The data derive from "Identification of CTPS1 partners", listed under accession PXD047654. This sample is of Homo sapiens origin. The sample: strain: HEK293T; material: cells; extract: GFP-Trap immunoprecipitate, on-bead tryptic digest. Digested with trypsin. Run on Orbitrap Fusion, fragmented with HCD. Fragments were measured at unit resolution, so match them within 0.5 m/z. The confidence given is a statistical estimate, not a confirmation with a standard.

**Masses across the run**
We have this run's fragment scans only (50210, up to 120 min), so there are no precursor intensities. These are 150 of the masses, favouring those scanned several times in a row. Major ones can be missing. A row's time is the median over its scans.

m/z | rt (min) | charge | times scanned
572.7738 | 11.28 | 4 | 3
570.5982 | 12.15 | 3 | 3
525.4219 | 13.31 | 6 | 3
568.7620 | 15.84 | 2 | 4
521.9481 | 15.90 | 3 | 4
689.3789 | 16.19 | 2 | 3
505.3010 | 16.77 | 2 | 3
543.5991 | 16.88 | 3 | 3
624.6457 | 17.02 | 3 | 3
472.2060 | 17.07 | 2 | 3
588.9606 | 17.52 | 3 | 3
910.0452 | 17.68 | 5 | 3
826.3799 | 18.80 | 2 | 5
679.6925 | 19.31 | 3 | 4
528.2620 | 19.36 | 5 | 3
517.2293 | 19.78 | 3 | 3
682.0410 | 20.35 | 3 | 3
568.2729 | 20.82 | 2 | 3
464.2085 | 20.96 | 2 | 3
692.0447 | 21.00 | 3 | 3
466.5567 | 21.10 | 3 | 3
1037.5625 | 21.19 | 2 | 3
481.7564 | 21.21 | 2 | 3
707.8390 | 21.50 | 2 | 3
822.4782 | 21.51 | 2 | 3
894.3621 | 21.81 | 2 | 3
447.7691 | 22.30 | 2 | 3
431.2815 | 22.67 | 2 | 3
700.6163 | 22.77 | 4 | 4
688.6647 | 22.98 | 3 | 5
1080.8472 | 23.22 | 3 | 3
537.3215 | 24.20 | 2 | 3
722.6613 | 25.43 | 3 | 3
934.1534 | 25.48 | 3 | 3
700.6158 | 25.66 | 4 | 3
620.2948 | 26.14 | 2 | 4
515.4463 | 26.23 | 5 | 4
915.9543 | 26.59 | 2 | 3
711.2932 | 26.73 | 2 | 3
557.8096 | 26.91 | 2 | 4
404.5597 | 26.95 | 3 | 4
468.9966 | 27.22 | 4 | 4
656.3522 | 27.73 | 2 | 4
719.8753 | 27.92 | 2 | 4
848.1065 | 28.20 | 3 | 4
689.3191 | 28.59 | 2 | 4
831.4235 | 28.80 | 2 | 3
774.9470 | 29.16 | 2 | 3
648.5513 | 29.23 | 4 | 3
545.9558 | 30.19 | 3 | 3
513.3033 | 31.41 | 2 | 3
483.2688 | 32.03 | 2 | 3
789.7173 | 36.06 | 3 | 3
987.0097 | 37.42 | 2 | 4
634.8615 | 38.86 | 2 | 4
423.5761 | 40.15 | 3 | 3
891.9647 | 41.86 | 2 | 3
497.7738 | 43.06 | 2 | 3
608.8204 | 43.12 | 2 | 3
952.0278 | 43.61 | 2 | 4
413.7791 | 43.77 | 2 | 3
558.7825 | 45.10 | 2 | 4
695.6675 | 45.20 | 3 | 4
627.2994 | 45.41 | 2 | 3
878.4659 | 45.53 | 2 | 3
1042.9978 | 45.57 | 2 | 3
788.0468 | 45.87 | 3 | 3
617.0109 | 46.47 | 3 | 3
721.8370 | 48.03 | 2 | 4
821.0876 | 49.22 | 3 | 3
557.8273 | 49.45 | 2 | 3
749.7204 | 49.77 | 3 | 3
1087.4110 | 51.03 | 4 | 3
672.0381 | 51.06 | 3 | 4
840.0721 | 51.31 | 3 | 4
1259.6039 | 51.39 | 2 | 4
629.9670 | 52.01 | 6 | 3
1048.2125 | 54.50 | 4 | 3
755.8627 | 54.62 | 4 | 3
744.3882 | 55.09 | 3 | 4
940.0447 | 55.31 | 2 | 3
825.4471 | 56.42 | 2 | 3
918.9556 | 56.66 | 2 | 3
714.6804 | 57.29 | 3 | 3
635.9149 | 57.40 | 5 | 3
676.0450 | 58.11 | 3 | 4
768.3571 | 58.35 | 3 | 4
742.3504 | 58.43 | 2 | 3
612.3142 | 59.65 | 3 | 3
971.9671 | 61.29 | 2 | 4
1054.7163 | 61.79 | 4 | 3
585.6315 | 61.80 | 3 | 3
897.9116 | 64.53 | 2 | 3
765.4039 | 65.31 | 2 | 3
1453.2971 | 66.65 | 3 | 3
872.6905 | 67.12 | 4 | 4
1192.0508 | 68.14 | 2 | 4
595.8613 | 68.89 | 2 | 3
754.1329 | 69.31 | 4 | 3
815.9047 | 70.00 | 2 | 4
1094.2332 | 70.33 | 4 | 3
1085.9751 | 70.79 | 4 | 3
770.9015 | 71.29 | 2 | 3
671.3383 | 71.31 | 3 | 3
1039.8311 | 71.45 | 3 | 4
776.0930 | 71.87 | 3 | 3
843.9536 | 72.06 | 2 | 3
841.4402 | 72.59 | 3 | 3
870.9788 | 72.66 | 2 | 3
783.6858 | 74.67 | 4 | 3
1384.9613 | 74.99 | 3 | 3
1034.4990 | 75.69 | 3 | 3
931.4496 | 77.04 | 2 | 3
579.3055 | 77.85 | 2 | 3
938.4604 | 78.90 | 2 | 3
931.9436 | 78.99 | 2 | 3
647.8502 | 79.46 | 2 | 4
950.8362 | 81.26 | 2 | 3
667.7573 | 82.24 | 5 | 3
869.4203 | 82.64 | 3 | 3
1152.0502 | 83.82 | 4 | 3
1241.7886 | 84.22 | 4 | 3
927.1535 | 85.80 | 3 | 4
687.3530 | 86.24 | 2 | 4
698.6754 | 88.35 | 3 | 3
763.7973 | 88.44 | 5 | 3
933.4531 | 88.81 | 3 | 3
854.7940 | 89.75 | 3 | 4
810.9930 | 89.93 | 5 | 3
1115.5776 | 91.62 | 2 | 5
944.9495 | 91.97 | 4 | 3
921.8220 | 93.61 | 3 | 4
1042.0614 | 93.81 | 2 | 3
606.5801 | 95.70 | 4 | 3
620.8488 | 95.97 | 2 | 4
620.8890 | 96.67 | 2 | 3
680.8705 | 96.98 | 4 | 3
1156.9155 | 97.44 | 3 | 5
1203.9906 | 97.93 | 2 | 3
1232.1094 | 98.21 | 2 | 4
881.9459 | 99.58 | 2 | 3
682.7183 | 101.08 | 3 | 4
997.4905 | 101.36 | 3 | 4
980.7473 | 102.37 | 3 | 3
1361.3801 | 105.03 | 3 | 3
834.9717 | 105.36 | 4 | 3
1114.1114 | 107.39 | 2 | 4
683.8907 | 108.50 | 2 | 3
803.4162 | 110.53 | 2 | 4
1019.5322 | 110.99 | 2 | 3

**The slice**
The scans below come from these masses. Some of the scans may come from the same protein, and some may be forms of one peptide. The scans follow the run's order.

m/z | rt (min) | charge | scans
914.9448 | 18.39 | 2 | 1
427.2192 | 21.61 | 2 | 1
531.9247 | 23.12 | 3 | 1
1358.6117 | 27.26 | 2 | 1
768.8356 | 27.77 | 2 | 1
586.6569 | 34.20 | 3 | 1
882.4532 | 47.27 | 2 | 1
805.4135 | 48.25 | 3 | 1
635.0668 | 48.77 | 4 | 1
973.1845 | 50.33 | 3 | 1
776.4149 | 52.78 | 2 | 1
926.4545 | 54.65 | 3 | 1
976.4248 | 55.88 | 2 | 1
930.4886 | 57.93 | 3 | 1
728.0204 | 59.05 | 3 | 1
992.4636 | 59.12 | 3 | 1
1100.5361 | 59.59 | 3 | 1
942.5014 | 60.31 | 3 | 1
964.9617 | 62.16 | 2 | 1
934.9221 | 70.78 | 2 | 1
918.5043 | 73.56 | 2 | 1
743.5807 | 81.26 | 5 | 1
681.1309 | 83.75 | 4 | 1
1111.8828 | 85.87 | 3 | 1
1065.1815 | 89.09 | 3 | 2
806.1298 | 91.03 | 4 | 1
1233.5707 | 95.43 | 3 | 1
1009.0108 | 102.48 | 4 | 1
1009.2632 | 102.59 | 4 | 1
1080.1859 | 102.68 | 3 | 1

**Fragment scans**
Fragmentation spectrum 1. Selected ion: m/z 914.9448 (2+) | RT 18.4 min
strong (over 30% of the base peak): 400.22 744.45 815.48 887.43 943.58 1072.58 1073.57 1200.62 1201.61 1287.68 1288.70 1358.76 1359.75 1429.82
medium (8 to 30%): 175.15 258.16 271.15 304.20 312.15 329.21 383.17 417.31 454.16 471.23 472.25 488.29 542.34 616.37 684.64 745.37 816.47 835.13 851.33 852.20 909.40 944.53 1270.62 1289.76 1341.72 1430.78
Fragment annotation: {"y(1)+": 175.15, "y(2)+": 304.20, "y(3)+": 417.31, "y(4)+": 488.29, "y(5)+": 616.37, "y(6)+": 744.45, "y(7)+": 815.48, "y(8)+": 943.58, "y(9)+": 1072.58, "y(10)+": 1200.62, "y(11)+": 1287.68, "y(12)+": 1358.76, "y(13)+": 1429.82, "b(3)+": 271.15, "b(4)+": 400.22, "b(5)+": 471.23, "b(6)+": 542.34, "y(11)-NH3+": 1270.62, "y(15)-H2O++": 835.13, "b(4)-NH3+": 383.17, "b(5)-NH3+": 454.16, "b(13)+ or y(12)-NH3+": 1341.72, "y(6)+ isotope": 745.37, "y(7)+ isotope": 816.47, "y(8)+ isotope": 944.53, "y(9)+ isotope": 1073.57, "y(10)+ isotope": 1201.61, "y(11)+ isotope": 1288.70, "y(12)+ isotope": 1359.75, "y(13)+ isotope": 1430.78}
Call: AAQEAASQEQAQQALER [0.99]
Protein: Peroxynitrite isomerase THAP4 (THAP4, Q8WY91)

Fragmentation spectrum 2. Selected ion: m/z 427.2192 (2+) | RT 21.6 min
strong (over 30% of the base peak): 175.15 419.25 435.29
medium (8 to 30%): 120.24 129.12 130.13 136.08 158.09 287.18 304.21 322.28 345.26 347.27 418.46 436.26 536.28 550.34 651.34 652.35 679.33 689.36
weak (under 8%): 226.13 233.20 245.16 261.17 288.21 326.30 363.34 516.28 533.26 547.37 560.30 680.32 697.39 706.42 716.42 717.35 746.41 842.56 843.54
Fragment annotation: nothing assigned
Call: unknown

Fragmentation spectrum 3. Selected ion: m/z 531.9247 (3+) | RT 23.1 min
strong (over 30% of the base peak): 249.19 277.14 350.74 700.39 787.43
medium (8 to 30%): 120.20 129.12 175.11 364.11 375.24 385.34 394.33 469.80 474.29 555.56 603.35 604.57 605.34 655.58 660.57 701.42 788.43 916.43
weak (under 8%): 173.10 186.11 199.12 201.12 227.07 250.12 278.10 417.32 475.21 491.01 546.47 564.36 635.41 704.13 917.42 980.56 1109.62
Fragment annotation: {"y(1)+": 175.11, "y(3)+": 417.32, "y(4)+": 564.36, "y(5)+": 635.41, "y(8)+": 980.56, "y(8)++": 491.01, "y(9)+": 1109.62, "y(9)++": 555.56, "y(11)++": 655.58, "y(12)++": 704.13, "y(12)+++": 469.80, "b(4)+": 385.34, "b(7)+": 700.39, "b(7)++": 350.74, "immonium F": 120.20, "b(7)+ isotope": 701.42}
Call: ADPTVESEEAFKNR at M+1 [0.99]
Protein: Mortality factor 4-like protein 2 (MORF4L2, Q15014)

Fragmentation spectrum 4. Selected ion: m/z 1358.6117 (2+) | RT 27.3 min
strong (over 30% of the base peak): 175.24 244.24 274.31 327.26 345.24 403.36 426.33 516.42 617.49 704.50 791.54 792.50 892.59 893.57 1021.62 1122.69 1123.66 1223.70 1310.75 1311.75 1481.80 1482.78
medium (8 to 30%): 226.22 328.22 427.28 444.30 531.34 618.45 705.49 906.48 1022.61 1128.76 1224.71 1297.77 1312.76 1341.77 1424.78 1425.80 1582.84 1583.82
Fragment annotation: {"y(1)+": 175.24, "y(2)+": 274.31, "y(3)+": 403.36, "y(4)+": 516.42, "y(5)+": 617.49, "y(6)+": 704.50, "y(7)+": 791.54, "y(8)+": 892.59, "y(9)+": 1021.62, "y(10)+": 1122.69, "y(11)+": 1223.70, "y(12)+": 1310.75, "y(13)+": 1424.78, "y(14)+": 1481.80, "y(15)+": 1582.84, "b(2)+": 244.24, "b(3)+": 345.24, "b(4)+": 444.30, "b(5)+": 531.34, "b(9)+": 906.48, "b(2)-H2O+": 226.22, "b(3)-H2O+": 327.26, "b(4)-H2O+": 426.33, "y(6)+ isotope": 705.49, "y(7)+ isotope": 792.50, "y(8)+ isotope": 893.57, "y(9)+ isotope": 1022.61, "y(10)+ isotope": 1123.66, "y(11)+ isotope": 1224.71, "y(12)+ isotope": 1311.75, "y(13)+ isotope": 1425.80, "y(14)+ isotope": 1482.78, "y(15)+ isotope": 1583.82}
Call: NETVSSNSSNNTGNSTTETSSTLEVR [0.99]
Protein: Spermatid perinuclear RNA-binding protein (STRBP, Q96SI9)

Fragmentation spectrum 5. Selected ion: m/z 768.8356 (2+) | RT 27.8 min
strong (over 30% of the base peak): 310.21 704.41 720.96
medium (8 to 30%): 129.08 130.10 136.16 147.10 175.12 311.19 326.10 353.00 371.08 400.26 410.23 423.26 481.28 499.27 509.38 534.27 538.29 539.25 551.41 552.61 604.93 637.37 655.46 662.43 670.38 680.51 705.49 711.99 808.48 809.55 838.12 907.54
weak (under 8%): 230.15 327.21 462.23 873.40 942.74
Fragment annotation: nothing assigned
Call: unassigned

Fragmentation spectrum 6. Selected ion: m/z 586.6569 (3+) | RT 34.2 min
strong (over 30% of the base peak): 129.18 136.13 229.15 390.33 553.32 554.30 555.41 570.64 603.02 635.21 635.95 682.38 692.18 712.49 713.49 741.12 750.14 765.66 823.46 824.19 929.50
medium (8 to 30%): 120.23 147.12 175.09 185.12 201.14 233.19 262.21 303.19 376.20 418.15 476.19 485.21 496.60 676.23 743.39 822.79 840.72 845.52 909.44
Fragment annotation: {"y(1)+": 147.12, "y(2)+": 303.19, "y(6)+": 712.49, "y(7)+": 840.72, "y(10)++": 570.64, "y(11)++": 635.21, "y(12)++": 692.18, "y(13)++": 765.66, "y(14)++": 822.79, "b(2)+": 229.15, "b(3)+": 376.20, "y(1)-H2O+": 129.18, "a(2)+": 201.14, "y(8)++ or y(4)-NH3+": 485.21, "immonium F": 120.23, "y(6)+ isotope": 713.49}
Call: LDFLEGDQKPLAQRK [0.99]
Protein: Probable rRNA-processing protein EBP2 (EBNA1BP2, Q99848)

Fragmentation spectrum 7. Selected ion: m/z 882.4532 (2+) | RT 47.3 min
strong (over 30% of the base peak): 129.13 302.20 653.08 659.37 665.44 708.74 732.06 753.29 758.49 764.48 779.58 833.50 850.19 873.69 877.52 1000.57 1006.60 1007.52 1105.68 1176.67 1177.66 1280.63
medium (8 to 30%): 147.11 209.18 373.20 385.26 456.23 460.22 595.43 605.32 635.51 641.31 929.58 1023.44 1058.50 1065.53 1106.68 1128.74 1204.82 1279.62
Fragment annotation: {"y(1)+": 147.11, "y(7)+": 665.44, "y(8)+": 764.48, "y(9)+": 877.52, "y(10)+": 1006.60, "y(11)+": 1105.68, "y(12)+": 1176.67, "y(13)++": 653.08, "y(15)++": 732.06, "b(3)+": 302.20, "b(4)+": 373.20, "b(5)+": 460.22, "b(7)+": 659.37, "b(8)+": 758.49, "b(10)+": 1000.57, "y(1)-H2O+": 129.13, "b(7)-H2O+": 641.31, "b(13)-H2O++": 635.51, "precursor-H2O++": 873.69, "y(10)+ isotope": 1007.52, "y(11)+ isotope": 1106.68, "y(12)+ isotope": 1177.66}
Call: DADASKAVEIVTSTSAAK [0.99]
Protein: Zinc finger protein 638 (ZNF638, Q14966)

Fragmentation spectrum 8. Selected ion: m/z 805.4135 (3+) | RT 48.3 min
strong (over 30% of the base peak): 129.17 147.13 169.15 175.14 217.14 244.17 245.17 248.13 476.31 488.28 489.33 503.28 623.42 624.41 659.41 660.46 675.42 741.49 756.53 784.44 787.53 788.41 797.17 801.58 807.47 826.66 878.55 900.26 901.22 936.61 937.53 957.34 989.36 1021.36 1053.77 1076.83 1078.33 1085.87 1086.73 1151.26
Fragment annotation: {"y(1)+": 147.13, "y(2)+": 248.13, "y(4)+": 476.31, "y(5)+": 623.42, "y(8)+": 936.61, "y(14)++": 826.66, "y(15)++": 900.26, "y(17)++": 1021.36, "y(18)++": 1085.87, "y(19)++": 1151.26, "b(2)+": 245.17, "b(4)+": 503.28, "y(1)-H2O+": 129.17, "a(2)+": 217.14}
Call: LMEEIM(ox)SEKENKTIVFVETK [0.99]
Protein: Probable ATP-dependent RNA helicase DDX5 (DDX5, P17844)

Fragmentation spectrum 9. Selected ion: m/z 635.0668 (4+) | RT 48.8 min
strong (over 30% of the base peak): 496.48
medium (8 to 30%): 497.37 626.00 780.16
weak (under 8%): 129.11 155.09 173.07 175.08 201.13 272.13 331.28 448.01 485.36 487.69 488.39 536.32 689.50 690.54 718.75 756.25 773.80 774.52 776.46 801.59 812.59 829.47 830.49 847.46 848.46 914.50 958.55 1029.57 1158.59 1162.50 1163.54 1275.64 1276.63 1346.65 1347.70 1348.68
Fragment annotation: {"y(8)++": 448.01, "y(9)++": 496.48, "y(12)++": 626.00, "y(20)+++": 756.25, "y(21)+++": 780.16, "b(2)+": 201.13, "b(3)+": 272.13, "b(7)+": 801.59, "b(8)+": 914.50, "b(9)+": 1029.57, "b(10)+": 1158.59, "a(2)+": 173.07, "a(5)+": 488.39}
Call: AEALMRELDEEGSDPPLPGRAQR [0.99]
Protein: Protein cholesin (CHLSN, Q9BRJ6)

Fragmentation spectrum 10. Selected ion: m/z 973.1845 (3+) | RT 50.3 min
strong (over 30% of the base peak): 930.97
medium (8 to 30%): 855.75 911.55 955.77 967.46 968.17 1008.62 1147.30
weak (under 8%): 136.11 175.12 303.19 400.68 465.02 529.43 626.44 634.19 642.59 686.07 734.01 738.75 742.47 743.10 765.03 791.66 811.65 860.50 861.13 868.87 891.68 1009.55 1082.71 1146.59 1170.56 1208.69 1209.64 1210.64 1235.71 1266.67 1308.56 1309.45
Fragment annotation: {"y(2)+": 303.19, "y(7)++": 465.02, "y(8)++": 529.43, "y(12)++": 742.47, "y(14)++": 855.75, "y(16)++": 955.77, "y(20)++": 1146.59, "y(20)+++": 765.03, "b(10)+": 1008.62, "b(12)+": 1208.69, "b(18)++": 930.97, "b(24)++": 1308.56, "y(10)-NH3+": 1266.67, "precursor-H2O+++": 967.46, "b(10)+ isotope": 1009.55, "b(12)+ isotope": 1209.64}
Call: GEAVLRPGLDAEPELSPEEQRVLERK [0.90]
Protein: Protein cholesin (CHLSN, Q9BRJ6)

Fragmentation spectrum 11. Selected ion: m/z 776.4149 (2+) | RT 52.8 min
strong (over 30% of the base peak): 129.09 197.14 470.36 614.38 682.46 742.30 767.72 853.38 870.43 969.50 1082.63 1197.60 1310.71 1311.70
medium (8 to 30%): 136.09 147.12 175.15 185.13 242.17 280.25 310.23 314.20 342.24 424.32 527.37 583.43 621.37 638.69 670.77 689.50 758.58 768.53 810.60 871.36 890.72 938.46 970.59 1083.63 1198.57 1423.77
Fragment annotation: {"y(1)+": 147.12, "y(2)+": 310.23, "y(3)+": 424.32, "y(4)+": 527.37, "y(5)+": 614.38, "y(6)+": 742.30, "y(7)+": 870.43, "y(8)+": 969.50, "y(9)+": 1082.63, "y(10)+": 1197.60, "y(11)+": 1310.71, "y(12)+": 1423.77, "b(2)+": 242.17, "b(4)+": 470.36, "b(5)+": 583.43, "b(6)+": 682.46, "b(7)+": 810.60, "y(1)-H2O+": 129.09, "y(7)-NH3+": 853.38, "precursor-H2O++": 767.72, "immonium Y": 136.09, "y(7)+ isotope": 871.36, "y(8)+ isotope": 970.59, "y(9)+ isotope": 1083.63, "y(10)+ isotope": 1198.57, "y(11)+ isotope": 1311.70}
Call: KLLDLVQQSCNYK [0.99]
Protein: NHP2-like protein 1 (SNU13, P55769)

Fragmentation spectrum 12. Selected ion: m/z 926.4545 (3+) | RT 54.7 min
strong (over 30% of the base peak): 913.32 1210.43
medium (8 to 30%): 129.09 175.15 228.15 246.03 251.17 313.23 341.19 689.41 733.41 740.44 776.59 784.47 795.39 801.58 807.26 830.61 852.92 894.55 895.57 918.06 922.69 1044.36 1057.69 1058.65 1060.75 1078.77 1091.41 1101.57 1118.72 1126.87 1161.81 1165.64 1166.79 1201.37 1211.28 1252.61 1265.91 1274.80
Fragment annotation: {"y(11)+": 1165.64, "y(13)++": 733.41, "y(20)++": 1060.75, "y(22)++": 1161.81, "y(23)++": 1210.43, "y(1)-H2O+": 129.09, "b(4)-H2O+": 341.19, "b(10)-NH3+": 913.32, "y(2)-H2O+ or b(3)-H2O+": 228.15, "y(2)+ or b(3)+": 246.03, "y(23)+++ or b(16)++": 807.26, "y(11)+ isotope": 1166.79}
Call: SGTIPSDSQGATPLHYAAQSNFAETVK [0.90]
Protein: Inversin (INVS, Q9Y283)

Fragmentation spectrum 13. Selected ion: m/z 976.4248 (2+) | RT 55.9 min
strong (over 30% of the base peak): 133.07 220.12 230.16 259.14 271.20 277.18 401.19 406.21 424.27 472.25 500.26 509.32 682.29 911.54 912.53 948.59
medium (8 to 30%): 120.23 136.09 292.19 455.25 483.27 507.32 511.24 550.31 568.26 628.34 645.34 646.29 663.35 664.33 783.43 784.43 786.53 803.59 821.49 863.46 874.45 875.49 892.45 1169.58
Fragment annotation: {"y(1)+": 133.07, "y(2)+": 220.12, "y(3)+": 277.18, "y(4)+": 424.27, "y(5)+": 511.24, "y(6)+": 568.26, "y(7)+": 682.29, "y(8)+": 783.43, "b(2)+": 230.16, "b(4)+": 401.19, "b(5)+": 500.26, "b(6)+": 663.35, "b(8)+": 821.49, "b(9)+": 892.45, "b(11)+": 1169.58, "y(3)-H2O+": 259.14, "y(4)-H2O+": 406.21, "y(6)-H2O+": 550.31, "y(7)-H2O+": 664.33, "b(5)-NH3+": 483.27, "b(6)-H2O+": 645.34, "b(6)-NH3+": 646.29, "b(9)-H2O+": 874.45, "a(5)+": 472.25, "immonium F": 120.23, "immonium Y": 136.09}
Call: TQNGVYSAANYTNGSFGSN [0.99]
Protein: Probable ATP-dependent RNA helicase DDX5 (DDX5, P17844)

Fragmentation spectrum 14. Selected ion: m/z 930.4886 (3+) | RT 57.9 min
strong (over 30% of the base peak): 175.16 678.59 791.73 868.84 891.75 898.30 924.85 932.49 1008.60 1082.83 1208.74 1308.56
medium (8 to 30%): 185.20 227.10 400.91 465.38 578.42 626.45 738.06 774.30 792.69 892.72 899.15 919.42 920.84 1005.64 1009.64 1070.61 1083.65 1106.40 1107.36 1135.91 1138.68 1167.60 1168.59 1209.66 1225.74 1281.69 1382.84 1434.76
Compared with scan 10, this peptide measures about 128.09 Da lighter. Recurring here: scan 10's b(10)+, b(12)+ and b(24)++. Moved by the same mass, divided by the ion's charge: scan 10's y(2)+ to 175.16 (y(1)+ here), y(7)++ to 400.91 (y(6)++ here), y(8)++ to 465.38 (y(7)++ here), y(12)++ to 678.59 (y(11)++ here), y(14)++ to 791.73 (y(13)++ here).
Fragment annotation: {"y(1)+": 175.16, "y(6)++": 400.91, "y(7)++": 465.38, "y(9)++": 578.42, "y(11)++": 678.59, "y(13)++": 791.73, "y(15)++": 891.75, "y(17)++": 1005.64, "y(19)++": 1082.83, "y(23)+++": 868.84, "b(6)+": 626.45, "b(10)+": 1008.60, "b(12)+": 1208.74, "b(14)+": 1434.76, "b(24)++": 1308.56, "y(9)-NH3+": 1138.68, "y(10)-NH3+": 1225.74, "y(20)+++ or b(15)++": 774.30, "precursor-H2O+++": 924.85, "b(10)+ isotope": 1009.64, "b(12)+ isotope": 1209.66}
Call: GEAVLRPGLDAEPELSPEEQRVLER [0.90]
Protein: Protein cholesin (CHLSN, Q9BRJ6)

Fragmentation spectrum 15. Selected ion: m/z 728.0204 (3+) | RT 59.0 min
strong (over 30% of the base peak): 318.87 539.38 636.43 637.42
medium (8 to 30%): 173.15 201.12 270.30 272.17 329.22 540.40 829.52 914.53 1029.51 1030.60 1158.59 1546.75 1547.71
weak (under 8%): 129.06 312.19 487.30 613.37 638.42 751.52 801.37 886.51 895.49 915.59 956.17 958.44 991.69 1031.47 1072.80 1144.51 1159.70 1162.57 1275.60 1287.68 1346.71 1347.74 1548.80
Relative to scan 9, this peptide measures about 355.20 Da lighter. The peaks in common include that scan's b(2)+, b(3)+, b(7)+, b(8)+, b(9)+ and b(10)+. Shifted by that mass, divided by the ion's charge: scan 9's y(8)++ to 270.30 (y(5)++ here), y(9)++ to 318.87 (y(6)++ here).
Fragment annotation: {"y(3)+": 329.22, "y(5)+": 539.38, "y(5)++": 270.30, "y(6)+": 636.43, "y(6)++": 318.87, "y(7)+": 751.52, "y(9)+": 895.49, "y(17)++": 956.17, "y(18)++": 991.69, "b(2)+": 201.12, "b(3)+": 272.17, "b(7)+": 801.37, "b(8)+": 914.53, "b(9)+": 1029.51, "b(10)+": 1158.59, "b(11)+": 1287.68, "b(14)+": 1546.75, "y(3)-NH3+": 312.19, "a(2)+": 173.15, "a(8)+": 886.51, "y(5)+ isotope": 540.40, "y(6)+ isotope": 637.42, "b(8)+ isotope": 915.59, "b(9)+ isotope": 1030.60, "b(10)+ isotope": 1159.70, "b(14)+ isotope": 1547.71}
Call: AEALMRELDEEGSDPPLPGR [0.99]
Protein: Protein cholesin (CHLSN, Q9BRJ6)

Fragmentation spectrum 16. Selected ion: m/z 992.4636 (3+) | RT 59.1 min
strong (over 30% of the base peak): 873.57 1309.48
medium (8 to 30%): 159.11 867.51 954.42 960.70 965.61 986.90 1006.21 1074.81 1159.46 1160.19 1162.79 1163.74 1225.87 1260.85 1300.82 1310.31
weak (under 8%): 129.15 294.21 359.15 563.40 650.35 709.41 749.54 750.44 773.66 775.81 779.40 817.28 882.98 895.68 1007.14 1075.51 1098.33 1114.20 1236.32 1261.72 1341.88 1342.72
Fragment annotation: {"y(2)+": 294.21, "y(5)+": 650.35, "y(6)+": 749.54, "y(16)++": 1006.21, "y(17)++": 1074.81, "y(19)++": 1159.46, "y(19)+++": 773.66, "y(20)+++": 817.28, "y(21)++": 1260.85, "y(22)++": 1309.48, "y(22)+++": 873.57, "y(24)+++": 954.42, "b(3)+": 359.15, "b(9)+": 965.61, "b(19)++": 1114.20, "b(23)++": 1341.88, "y(1)-H2O+": 129.15, "y(22)-H2O+++ or y(22)-NH3+++": 867.51, "precursor-H2O+++": 986.90, "immonium W": 159.11}
Call: DGWPAMGIHGDKSQQERDW(diox)VLNEFK [0.35]; alternatively another sequence or form [0.65]
Protein: Probable ATP-dependent RNA helicase DDX5 (DDX5, P17844), if the peptide is right

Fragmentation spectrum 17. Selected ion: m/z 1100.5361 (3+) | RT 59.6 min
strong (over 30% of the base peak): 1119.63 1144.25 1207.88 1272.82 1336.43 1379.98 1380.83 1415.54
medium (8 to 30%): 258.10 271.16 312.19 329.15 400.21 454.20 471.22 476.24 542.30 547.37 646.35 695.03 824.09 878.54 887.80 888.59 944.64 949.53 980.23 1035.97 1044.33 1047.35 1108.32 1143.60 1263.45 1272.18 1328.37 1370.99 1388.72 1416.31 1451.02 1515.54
Relative to scan 1, the neutral mass is about 1470.71 Da heavier. Recurring here: that scan's b(3)+, b(4)+, b(5)+ and b(6)+.
Fragment annotation: {"y(5)+": 476.24, "y(6)+": 547.37, "y(7)+": 646.35, "y(9)+": 878.54, "y(10)+": 949.53, "y(12)+": 1119.63, "y(15)+": 1388.72, "y(15)++": 695.03, "y(18)++": 887.80, "y(19)++": 944.64, "y(20)++": 980.23, "y(21)++": 1044.33, "y(22)++": 1108.32, "y(23)++": 1143.60, "y(24)++": 1207.88, "y(25)++": 1272.18, "y(26)++": 1336.43, "y(27)++": 1379.98, "y(28)++": 1415.54, "y(29)++": 1451.02, "y(30)++": 1515.54, "b(3)+": 271.16, "b(4)+": 400.21, "b(5)+": 471.22, "b(6)+": 542.30, "b(5)-NH3+": 454.20}
Call: AAQEAASQEQAQQALERTPGDGLATMVAGSQGK [0.99]
Protein: Peroxynitrite isomerase THAP4 (THAP4, Q8WY91)

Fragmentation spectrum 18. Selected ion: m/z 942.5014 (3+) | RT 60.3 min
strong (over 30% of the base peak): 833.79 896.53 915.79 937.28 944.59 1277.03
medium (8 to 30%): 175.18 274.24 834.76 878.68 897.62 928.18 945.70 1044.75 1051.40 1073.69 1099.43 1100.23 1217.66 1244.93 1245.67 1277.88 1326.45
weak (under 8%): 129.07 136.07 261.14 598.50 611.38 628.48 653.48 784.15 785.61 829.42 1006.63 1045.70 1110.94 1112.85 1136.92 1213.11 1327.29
Fragment annotation: {"y(1)+": 175.18, "y(2)+": 274.24, "y(5)+": 628.48, "y(7)+": 915.79, "y(9)+": 1073.69, "y(15)++": 944.59, "y(17)++": 1051.40, "y(20)+++": 833.79, "b(13)++": 784.15, "b(17)++": 1006.63, "b(18)++": 1099.43, "b(21)++": 1277.03, "b(22)++": 1326.45}
Call: IVDQIRPDRQTLMWSATWPKEVR [0.90]
Protein: Probable ATP-dependent RNA helicase DDX5 (DDX5, P17844) (or a close relative)

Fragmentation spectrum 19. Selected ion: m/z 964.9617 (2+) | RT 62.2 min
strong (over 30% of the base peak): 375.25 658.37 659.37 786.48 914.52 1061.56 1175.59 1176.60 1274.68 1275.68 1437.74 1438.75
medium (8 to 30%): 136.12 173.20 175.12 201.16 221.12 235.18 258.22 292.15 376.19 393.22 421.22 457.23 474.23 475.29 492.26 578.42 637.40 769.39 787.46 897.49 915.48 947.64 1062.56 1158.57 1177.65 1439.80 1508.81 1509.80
Fragment annotation: {"y(1)+": 175.12, "y(3)+": 375.25, "y(6)+": 658.37, "y(7)+": 786.48, "y(8)+": 914.52, "y(9)+": 1061.56, "y(10)+": 1175.59, "y(11)+": 1274.68, "y(12)+": 1437.74, "y(13)+": 1508.81, "b(2)+": 201.16, "b(3)+": 258.22, "b(4)+": 421.22, "b(5)+": 492.26, "b(13)+": 1439.80, "y(7)-NH3+": 769.39, "y(8)-NH3+": 897.49, "y(10)-NH3+": 1158.57, "b(5)-H2O+": 474.23, "b(6)-H2O+": 637.40, "a(2)+": 173.20, "a(4)+": 393.22, "immonium Y": 136.12, "y(6)+ isotope": 659.37, "y(7)+ isotope": 787.46, "y(8)+ isotope": 915.48, "y(9)+ isotope": 1062.56, "y(10)+ isotope": 1176.60, "y(11)+ isotope": 1275.68, "y(12)+ isotope": 1438.75, "y(13)+ isotope": 1509.80}
Call: SLGYAYVNFQQPADAER [0.99]
Protein: Polyadenylate-binding protein 1 (PABPC1, P11940) (or a close relative)

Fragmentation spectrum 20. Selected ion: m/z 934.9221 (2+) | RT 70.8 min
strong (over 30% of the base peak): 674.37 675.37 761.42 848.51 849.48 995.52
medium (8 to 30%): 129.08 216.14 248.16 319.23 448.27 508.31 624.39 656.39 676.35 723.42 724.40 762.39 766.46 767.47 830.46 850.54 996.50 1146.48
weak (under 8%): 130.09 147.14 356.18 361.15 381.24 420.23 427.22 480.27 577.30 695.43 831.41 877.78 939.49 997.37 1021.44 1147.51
Fragment annotation: {"y(1)+": 147.14, "y(2)+": 248.16, "y(3)+": 319.23, "y(4)+": 448.27, "y(5)+": 577.30, "y(6)+": 674.37, "y(7)+": 761.42, "y(8)+": 848.51, "y(9)+": 995.52, "y(10)+": 1146.48, "b(2)+": 216.14, "b(4)+": 420.23, "b(6)+": 624.39, "b(7)+": 723.42, "b(9)+": 1021.44, "y(1)-H2O+": 129.08, "y(6)-H2O+": 656.39, "y(8)-H2O+": 830.46, "a(7)+": 695.43, "y(6)+ isotope": 675.37, "b(7)+ isotope": 724.40, "y(7)+ isotope": 762.39, "y(8)+ isotope": 849.48, "y(9)+ isotope": 996.50, "y(10)+ isotope": 1147.51}
Call: SKGFGFVC(triox)FSSPEEATK [0.90]
Protein: Polyadenylate-binding protein 1 (PABPC1, P11940) (or a close relative)

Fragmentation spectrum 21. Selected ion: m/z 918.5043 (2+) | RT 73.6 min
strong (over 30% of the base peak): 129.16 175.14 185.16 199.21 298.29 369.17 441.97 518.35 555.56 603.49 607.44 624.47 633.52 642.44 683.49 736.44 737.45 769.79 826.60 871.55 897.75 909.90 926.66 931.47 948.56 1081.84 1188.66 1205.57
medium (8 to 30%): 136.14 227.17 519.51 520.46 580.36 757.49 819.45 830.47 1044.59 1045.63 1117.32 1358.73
Fragment annotation: {"y(1)+": 175.14, "y(4)+": 607.44, "y(5)+": 736.44, "y(7)+": 948.56, "y(10)+": 1205.57, "y(10)++": 603.49, "y(14)++": 826.60, "b(2)+": 185.16, "b(3)+": 298.29, "b(5)+": 518.35, "y(8)-NH3+": 1044.59, "y(12)-NH3+": 1358.73, "b(8)-H2O+": 757.49, "precursor-H2O++": 909.90, "immonium Y": 136.14, "y(5)+ isotope": 737.45}
Call: IALYGLGSIPDERLYR [0.99]
Protein: Double-strand break repair protein MRE11 (MRE11, P49959)

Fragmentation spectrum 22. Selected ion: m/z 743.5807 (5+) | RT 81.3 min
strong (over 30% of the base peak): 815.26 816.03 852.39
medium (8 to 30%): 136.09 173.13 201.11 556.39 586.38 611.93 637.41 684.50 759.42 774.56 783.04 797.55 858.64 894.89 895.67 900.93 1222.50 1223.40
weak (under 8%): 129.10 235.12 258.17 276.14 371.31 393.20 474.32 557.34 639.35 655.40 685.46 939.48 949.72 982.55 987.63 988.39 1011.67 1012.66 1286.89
Fragment annotation: {"y(3)+": 371.31, "y(5)+": 556.39, "y(6)+": 684.50, "y(7)+": 797.55, "y(9)+": 1011.67, "y(20)+++": 759.42, "y(21)+++": 783.04, "y(22)++": 1222.50, "y(22)+++": 815.26, "y(24)+++": 900.93, "y(25)+++": 949.72, "b(2)+": 201.11, "b(3)+": 258.17, "b(6)+": 655.40, "b(5)-H2O+": 474.32, "b(18)-H2O++": 982.55, "a(2)+": 173.13, "a(4)+": 393.20, "immonium Y": 136.09, "y(5)+ isotope": 557.34, "y(6)+ isotope": 685.46}
Call: SLGYAYVNFQQPADAERALDTMNFDVIKGKPVR [0.90]
Protein: Polyadenylate-binding protein 1 (PABPC1, P11940)

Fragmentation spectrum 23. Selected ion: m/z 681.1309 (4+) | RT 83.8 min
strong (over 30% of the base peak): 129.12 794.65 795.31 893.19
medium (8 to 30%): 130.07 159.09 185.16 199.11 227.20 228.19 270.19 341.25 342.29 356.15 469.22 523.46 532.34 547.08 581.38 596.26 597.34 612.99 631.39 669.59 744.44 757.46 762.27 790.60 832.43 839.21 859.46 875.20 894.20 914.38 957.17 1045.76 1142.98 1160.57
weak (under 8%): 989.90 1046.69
Fragment annotation: {"y(4)+": 532.34, "y(5)+": 631.39, "y(6)+": 744.44, "y(7)+": 859.46, "y(8)++": 523.46, "y(9)+": 1160.57, "y(14)++": 893.19, "y(15)++": 957.17, "y(18)++": 1142.98, "y(18)+++": 762.27, "y(19)+++": 794.65, "y(20)+++": 832.43, "y(21)+++": 875.20, "b(2)+": 228.19, "b(3)+": 341.25, "b(8)++": 469.22, "b(14)++": 839.21, "b(16)++": 989.90, "y(1)-H2O+": 129.12, "immonium W": 159.09}
Call: VKIPEELKPWLVEDWDLVTRQK [0.99]
Protein: Mortality factor 4-like protein 2 (MORF4L2, Q15014)

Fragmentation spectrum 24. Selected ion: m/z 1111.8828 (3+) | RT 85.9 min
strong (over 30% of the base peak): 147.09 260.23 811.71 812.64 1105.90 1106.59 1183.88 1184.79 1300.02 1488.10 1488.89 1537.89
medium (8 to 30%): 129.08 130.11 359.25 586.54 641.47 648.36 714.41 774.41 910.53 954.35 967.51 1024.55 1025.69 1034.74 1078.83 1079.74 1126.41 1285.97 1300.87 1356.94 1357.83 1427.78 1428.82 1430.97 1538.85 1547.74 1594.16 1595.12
Fragment annotation: {"y(1)+": 147.09, "y(2)+": 260.23, "y(3)+": 359.25, "y(8)+": 967.51, "y(14)++": 811.71, "b(6)+": 648.36, "b(8)+": 910.53, "b(9)+": 1024.55, "b(10)++": 586.54, "b(12)+": 1428.82, "b(18)++": 1034.74, "b(20)++": 1126.41, "b(21)++": 1183.88, "b(23)++": 1300.02, "b(24)++": 1356.94, "b(25)++": 1430.97, "b(25)+++": 954.35, "b(26)++": 1488.10, "b(27)++": 1537.89, "b(28)++": 1594.16, "y(1)-H2O+ or a(1)+": 129.08, "precursor-H2O+++": 1105.90}
Call: RSLGYAYVNFQ(deam)QPADAERALDTMNFDVIK [0.30]; alternatively RSLGYAYVNFQQPADAERALDTMN(deam)FDVIK [0.10]; alternatively RSLGYAYVN(deam)FQQPADAERALDTMNFDVIK [0.10]; alternatively RSLGYAYVNFQQ(deam)PADAERALDTMNFDVIK [0.05]; alternatively another sequence or form [0.45]
The fragments leave the site open.
Protein: Polyadenylate-binding protein 1 (PABPC1, P11940) (or a close relative), if the peptide is right

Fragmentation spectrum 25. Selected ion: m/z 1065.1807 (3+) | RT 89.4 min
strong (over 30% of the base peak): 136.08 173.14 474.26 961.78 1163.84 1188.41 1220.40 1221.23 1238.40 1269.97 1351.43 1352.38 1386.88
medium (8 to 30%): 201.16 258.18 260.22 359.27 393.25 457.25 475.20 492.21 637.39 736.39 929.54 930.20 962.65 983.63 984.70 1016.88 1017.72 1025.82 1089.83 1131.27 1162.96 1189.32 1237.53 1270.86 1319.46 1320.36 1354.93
Fragment annotation: {"y(2)+": 260.22, "y(3)+": 359.27, "y(4)+": 474.26, "y(6)+": 736.39, "y(8)+": 984.70, "y(17)++": 961.78, "y(18)++": 1025.82, "y(19)++": 1089.83, "y(20)++": 1163.84, "y(22)++": 1269.97, "y(23)++": 1351.43, "y(24)++": 1386.88, "b(2)+": 201.16, "b(3)+": 258.18, "b(5)+": 492.21, "y(4)-NH3+": 457.25, "b(6)-H2O+": 637.39, "a(2)+": 173.14, "a(4)+": 393.25, "immonium Y": 136.08}
Call: SLGYAYVNFQQPADAERALDTM(ox)N(deam)FDVIK [0.35]; alternatively SLGYAYVNFQQPADAERALDTM(ox)NFDVIK at M+1 [0.20]; alternatively SLGYAYVN(deam)FQQPADAERALDTM(ox)NFDVIK [0.15]; alternatively SLGYAYVNFQQ(deam)PADAERALDTM(ox)NFDVIK [0.10]; alternatively another sequence or form [0.20]
Protein: Polyadenylate-binding protein 1 (PABPC1, P11940) (or a close relative), if the peptide is right

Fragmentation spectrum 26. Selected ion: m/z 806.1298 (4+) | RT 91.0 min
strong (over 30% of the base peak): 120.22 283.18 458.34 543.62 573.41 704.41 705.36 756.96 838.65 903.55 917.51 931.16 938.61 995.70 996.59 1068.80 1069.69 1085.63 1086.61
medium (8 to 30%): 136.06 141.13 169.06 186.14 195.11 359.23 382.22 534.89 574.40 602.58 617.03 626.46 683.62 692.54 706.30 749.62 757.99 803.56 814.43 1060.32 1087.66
Fragment annotation: {"y(3)+": 359.23, "y(4)+": 458.34, "y(5)+": 573.41, "y(6)+": 704.41, "y(7)+": 803.56, "y(8)+": 917.51, "y(10)+": 1085.63, "y(10)++": 543.62, "y(11)++": 617.03, "b(2)+": 195.11, "b(5)+": 814.43, "b(9)++": 626.46, "b(10)++": 683.62, "b(11)++": 756.96, "b(12)++": 838.65, "b(13)+++": 602.58, "b(14)++": 938.61, "b(15)++": 995.70, "b(16)++": 1068.80, "immonium F": 120.22, "immonium Y": 136.06, "y(5)+ isotope": 574.40, "y(6)+ isotope": 705.36, "y(10)+ isotope": 1086.61}
Call: GHNC(gsh)PKPVLNFYEANFPANVMDVIAR [0.80]; alternatively another sequence or form [0.20]
Protein: Probable ATP-dependent RNA helicase DDX5 (DDX5, P17844), if the peptide is right

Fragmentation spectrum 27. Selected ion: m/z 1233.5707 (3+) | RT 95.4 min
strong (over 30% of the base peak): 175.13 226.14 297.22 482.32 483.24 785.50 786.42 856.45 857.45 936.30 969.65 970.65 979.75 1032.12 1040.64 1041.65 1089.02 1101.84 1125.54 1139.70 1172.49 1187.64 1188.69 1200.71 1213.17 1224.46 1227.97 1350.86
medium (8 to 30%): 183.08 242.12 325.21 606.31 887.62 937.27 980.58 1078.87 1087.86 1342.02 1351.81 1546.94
Fragment annotation: {"y(1)+": 175.13, "y(4)+": 482.32, "y(7)+": 785.50, "y(8)+": 856.45, "y(9)+": 969.65, "y(10)+": 1040.64, "y(11)+": 1187.64, "y(16)++": 887.62, "y(17)++": 936.30, "y(18)++": 979.75, "y(20)++": 1089.02, "y(22)++": 1188.69, "y(36)+++": 1172.49, "b(3)+": 242.12, "b(15)+": 1224.46, "b(23)++": 1032.12, "b(25)++": 1139.70, "y(26)-H2O++ or y(26)-NH3++": 1342.02, "y(26)++ or y(12)+": 1350.86, "precursor-H2O+++": 1227.97, "y(4)+ isotope": 483.24, "y(8)+ isotope": 857.45, "y(9)+ isotope": 970.65}
Call: (ac)-AAGGGGSCDPLAPAGVPCAFSPHSQAYFALASTDGHLR [0.90]
Protein: WD repeat-containing protein 43 (WDR43, Q15061)

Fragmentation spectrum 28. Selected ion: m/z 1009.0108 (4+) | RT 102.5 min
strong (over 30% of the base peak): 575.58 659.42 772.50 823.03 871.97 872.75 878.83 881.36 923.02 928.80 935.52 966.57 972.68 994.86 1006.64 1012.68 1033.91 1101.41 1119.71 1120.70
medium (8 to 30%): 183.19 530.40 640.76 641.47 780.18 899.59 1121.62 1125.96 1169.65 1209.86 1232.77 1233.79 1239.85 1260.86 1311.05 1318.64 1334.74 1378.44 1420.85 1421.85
Fragment annotation: {"y(5)+": 530.40, "y(6)+": 659.42, "y(7)+": 772.50, "y(8)+": 935.52, "y(9)+": 1006.64, "y(10)+": 1119.71, "y(11)+": 1232.77, "y(13)+": 1420.85, "b(7)+": 899.59, "b(8)+": 1012.68, "b(9)++": 575.58, "b(10)++": 640.76, "b(12)++": 780.18, "b(14)++": 881.36, "b(16)++": 994.86, "b(20)+++": 823.03, "b(26)+++": 1033.91, "b(28)+++": 1125.96, "y(10)+ isotope": 1120.70, "y(13)+ isotope": 1421.85}
Call: TRQTWLLLHMYDSDKVPDEHFSTLLAYLEGLQGR [0.99]
Protein: Protein cholesin (CHLSN, Q9BRJ6)

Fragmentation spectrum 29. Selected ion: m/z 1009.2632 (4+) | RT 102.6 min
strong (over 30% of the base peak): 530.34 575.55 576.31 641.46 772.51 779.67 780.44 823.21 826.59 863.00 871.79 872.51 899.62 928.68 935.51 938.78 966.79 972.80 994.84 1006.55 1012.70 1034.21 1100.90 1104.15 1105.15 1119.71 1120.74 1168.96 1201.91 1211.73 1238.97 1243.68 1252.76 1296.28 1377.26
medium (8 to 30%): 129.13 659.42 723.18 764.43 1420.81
Fragment annotation: {"y(5)+": 530.34, "y(6)+": 659.42, "y(7)+": 772.51, "y(8)+": 935.51, "y(9)+": 1006.55, "y(10)+": 1119.71, "y(13)+": 1420.81, "y(24)++": 1377.26, "b(2)++": 129.13, "b(7)+": 899.62, "b(8)+": 1012.70, "b(9)++": 575.55, "b(16)++": 994.84, "b(18)++": 1100.90, "b(29)+++": 1168.96, "y(10)+ isotope": 1120.74}
Call: TRQTWLLLHMYDSDKVPDEHFSTLLAYLEGLQGR at M+1 [0.99]
Protein: Protein cholesin (CHLSN, Q9BRJ6)

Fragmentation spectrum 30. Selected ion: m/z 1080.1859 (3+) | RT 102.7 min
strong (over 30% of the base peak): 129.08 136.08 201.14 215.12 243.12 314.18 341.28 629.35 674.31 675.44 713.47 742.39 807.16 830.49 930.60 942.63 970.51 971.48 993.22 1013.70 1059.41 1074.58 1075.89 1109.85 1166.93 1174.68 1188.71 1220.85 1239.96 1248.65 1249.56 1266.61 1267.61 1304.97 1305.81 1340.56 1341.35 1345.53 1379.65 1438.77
Fragment annotation: {"y(18)++": 942.63, "y(20)++": 1059.41, "y(21)++": 1109.85, "y(28)+++": 1013.70, "b(2)+": 201.14, "b(6)+": 629.35, "b(7)+": 742.39, "y(1)-H2O+": 129.08, "precursor-H2O+++": 1074.58, "immonium Y": 136.08}
Call: SIDNKALYDTFSAFGNILSCKVVCDENGSK [0.90]
Protein: Polyadenylate-binding protein 1 (PABPC1, P11940) (or a close relative)

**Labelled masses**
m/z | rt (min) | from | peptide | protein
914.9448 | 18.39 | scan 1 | AAQEAASQEQAQQALER | THAP4
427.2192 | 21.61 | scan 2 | not assigned | -
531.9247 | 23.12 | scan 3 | ADPTVESEEAFKNR at M+1 | MORF4L2
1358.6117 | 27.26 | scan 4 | NETVSSNSSNNTGNSTTETSSTLEVR | STRBP
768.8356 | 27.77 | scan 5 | not assigned | -
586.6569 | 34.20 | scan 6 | LDFLEGDQKPLAQRK | EBNA1BP2
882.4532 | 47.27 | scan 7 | DADASKAVEIVTSTSAAK | ZNF638
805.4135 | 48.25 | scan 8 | LMEEIM(ox)SEKENKTIVFVETK | DDX5
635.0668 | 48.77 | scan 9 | AEALMRELDEEGSDPPLPGRAQR | CHLSN
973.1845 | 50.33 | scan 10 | GEAVLRPGLDAEPELSPEEQRVLERK | CHLSN
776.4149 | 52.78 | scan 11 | KLLDLVQQSCNYK | SNU13
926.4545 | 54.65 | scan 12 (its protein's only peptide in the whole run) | SGTIPSDSQGATPLHYAAQSNFAETVK | INVS (rests on one peptide)
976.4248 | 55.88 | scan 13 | TQNGVYSAANYTNGSFGSN | DDX5
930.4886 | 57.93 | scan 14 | GEAVLRPGLDAEPELSPEEQRVLER | CHLSN
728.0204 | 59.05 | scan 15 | AEALMRELDEEGSDPPLPGR | CHLSN
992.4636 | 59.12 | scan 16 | DGWPAMGIHGDKSQQERDW(diox)VLNEFK (only a guess) | DDX5, if the peptide is right
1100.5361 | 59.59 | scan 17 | AAQEAASQEQAQQALERTPGDGLATMVAGSQGK | THAP4
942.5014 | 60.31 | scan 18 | IVDQIRPDRQTLMWSATWPKEVR | DDX5 (or a close relative)
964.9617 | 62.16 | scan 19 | SLGYAYVNFQQPADAER | PABPC1 (or a close relative)
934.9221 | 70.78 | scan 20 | SKGFGFVC(triox)FSSPEEATK | PABPC1 (or a close relative)
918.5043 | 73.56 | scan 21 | IALYGLGSIPDERLYR | MRE11
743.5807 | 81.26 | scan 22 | SLGYAYVNFQQPADAERALDTMNFDVIKGKPVR | PABPC1
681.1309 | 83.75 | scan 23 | VKIPEELKPWLVEDWDLVTRQK | MORF4L2
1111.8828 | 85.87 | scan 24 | RSLGYAYVNFQ(deam)QPADAERALDTMNFDVIK (only a guess) | PABPC1 (or a close relative), if the peptide is right
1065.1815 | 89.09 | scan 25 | SLGYAYVNFQQPADAERALDTM(ox)N(deam)FDVIK (only a guess) | PABPC1 (or a close relative), if the peptide is right
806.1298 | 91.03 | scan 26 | GHNC(gsh)PKPVLNFYEANFPANVMDVIAR (uncertain) | DDX5, if the peptide is right
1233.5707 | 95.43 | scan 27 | (ac)-AAGGGGSCDPLAPAGVPCAFSPHSQAYFALASTDGHLR | WDR43
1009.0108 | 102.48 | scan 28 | TRQTWLLLHMYDSDKVPDEHFSTLLAYLEGLQGR | CHLSN
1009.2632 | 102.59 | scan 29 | TRQTWLLLHMYDSDKVPDEHFSTLLAYLEGLQGR at M+1 | CHLSN
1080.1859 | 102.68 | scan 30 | SIDNKALYDTFSAFGNILSCKVVCDENGSK | PABPC1 (or a close relative)

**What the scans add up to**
- Scans 1 and 17: 2 peptides of Peroxynitrite isomerase THAP4 (THAP4, Q8WY91). These scans cover residues 157-189 of its 577 residues.
- Scans 3 and 23: 2 peptides of Mortality factor 4-like protein 2 (MORF4L2, Q15014). These scans cover residues 105-118 and 123-144 of its 288 residues.
- Scans 8, 13 and 18: 3 peptides of Probable ATP-dependent RNA helicase DDX5 (DDX5, P17844). These scans cover residues 265-287, 332-351 and 530-548 of its 614 residues. 1 of the peptides could also come from a close relative. Scans 16 and 26 may belong here too.
- Scans 9, 10, 14, 15, 28 and 29: 5 peptides of Protein cholesin (CHLSN, Q9BRJ6). These scans cover residues 44-69, 121-154 and 163-185 of its 194 residues.
- Scans 19, 20, 22 and 30: 4 peptides of Polyadenylate-binding protein 1 (PABPC1, P11940). These scans cover residues 51-83, 109-138 and 332-348 of its 636 residues. 3 of the peptides could also come from a close relative. Scans 24 and 25 may belong here too.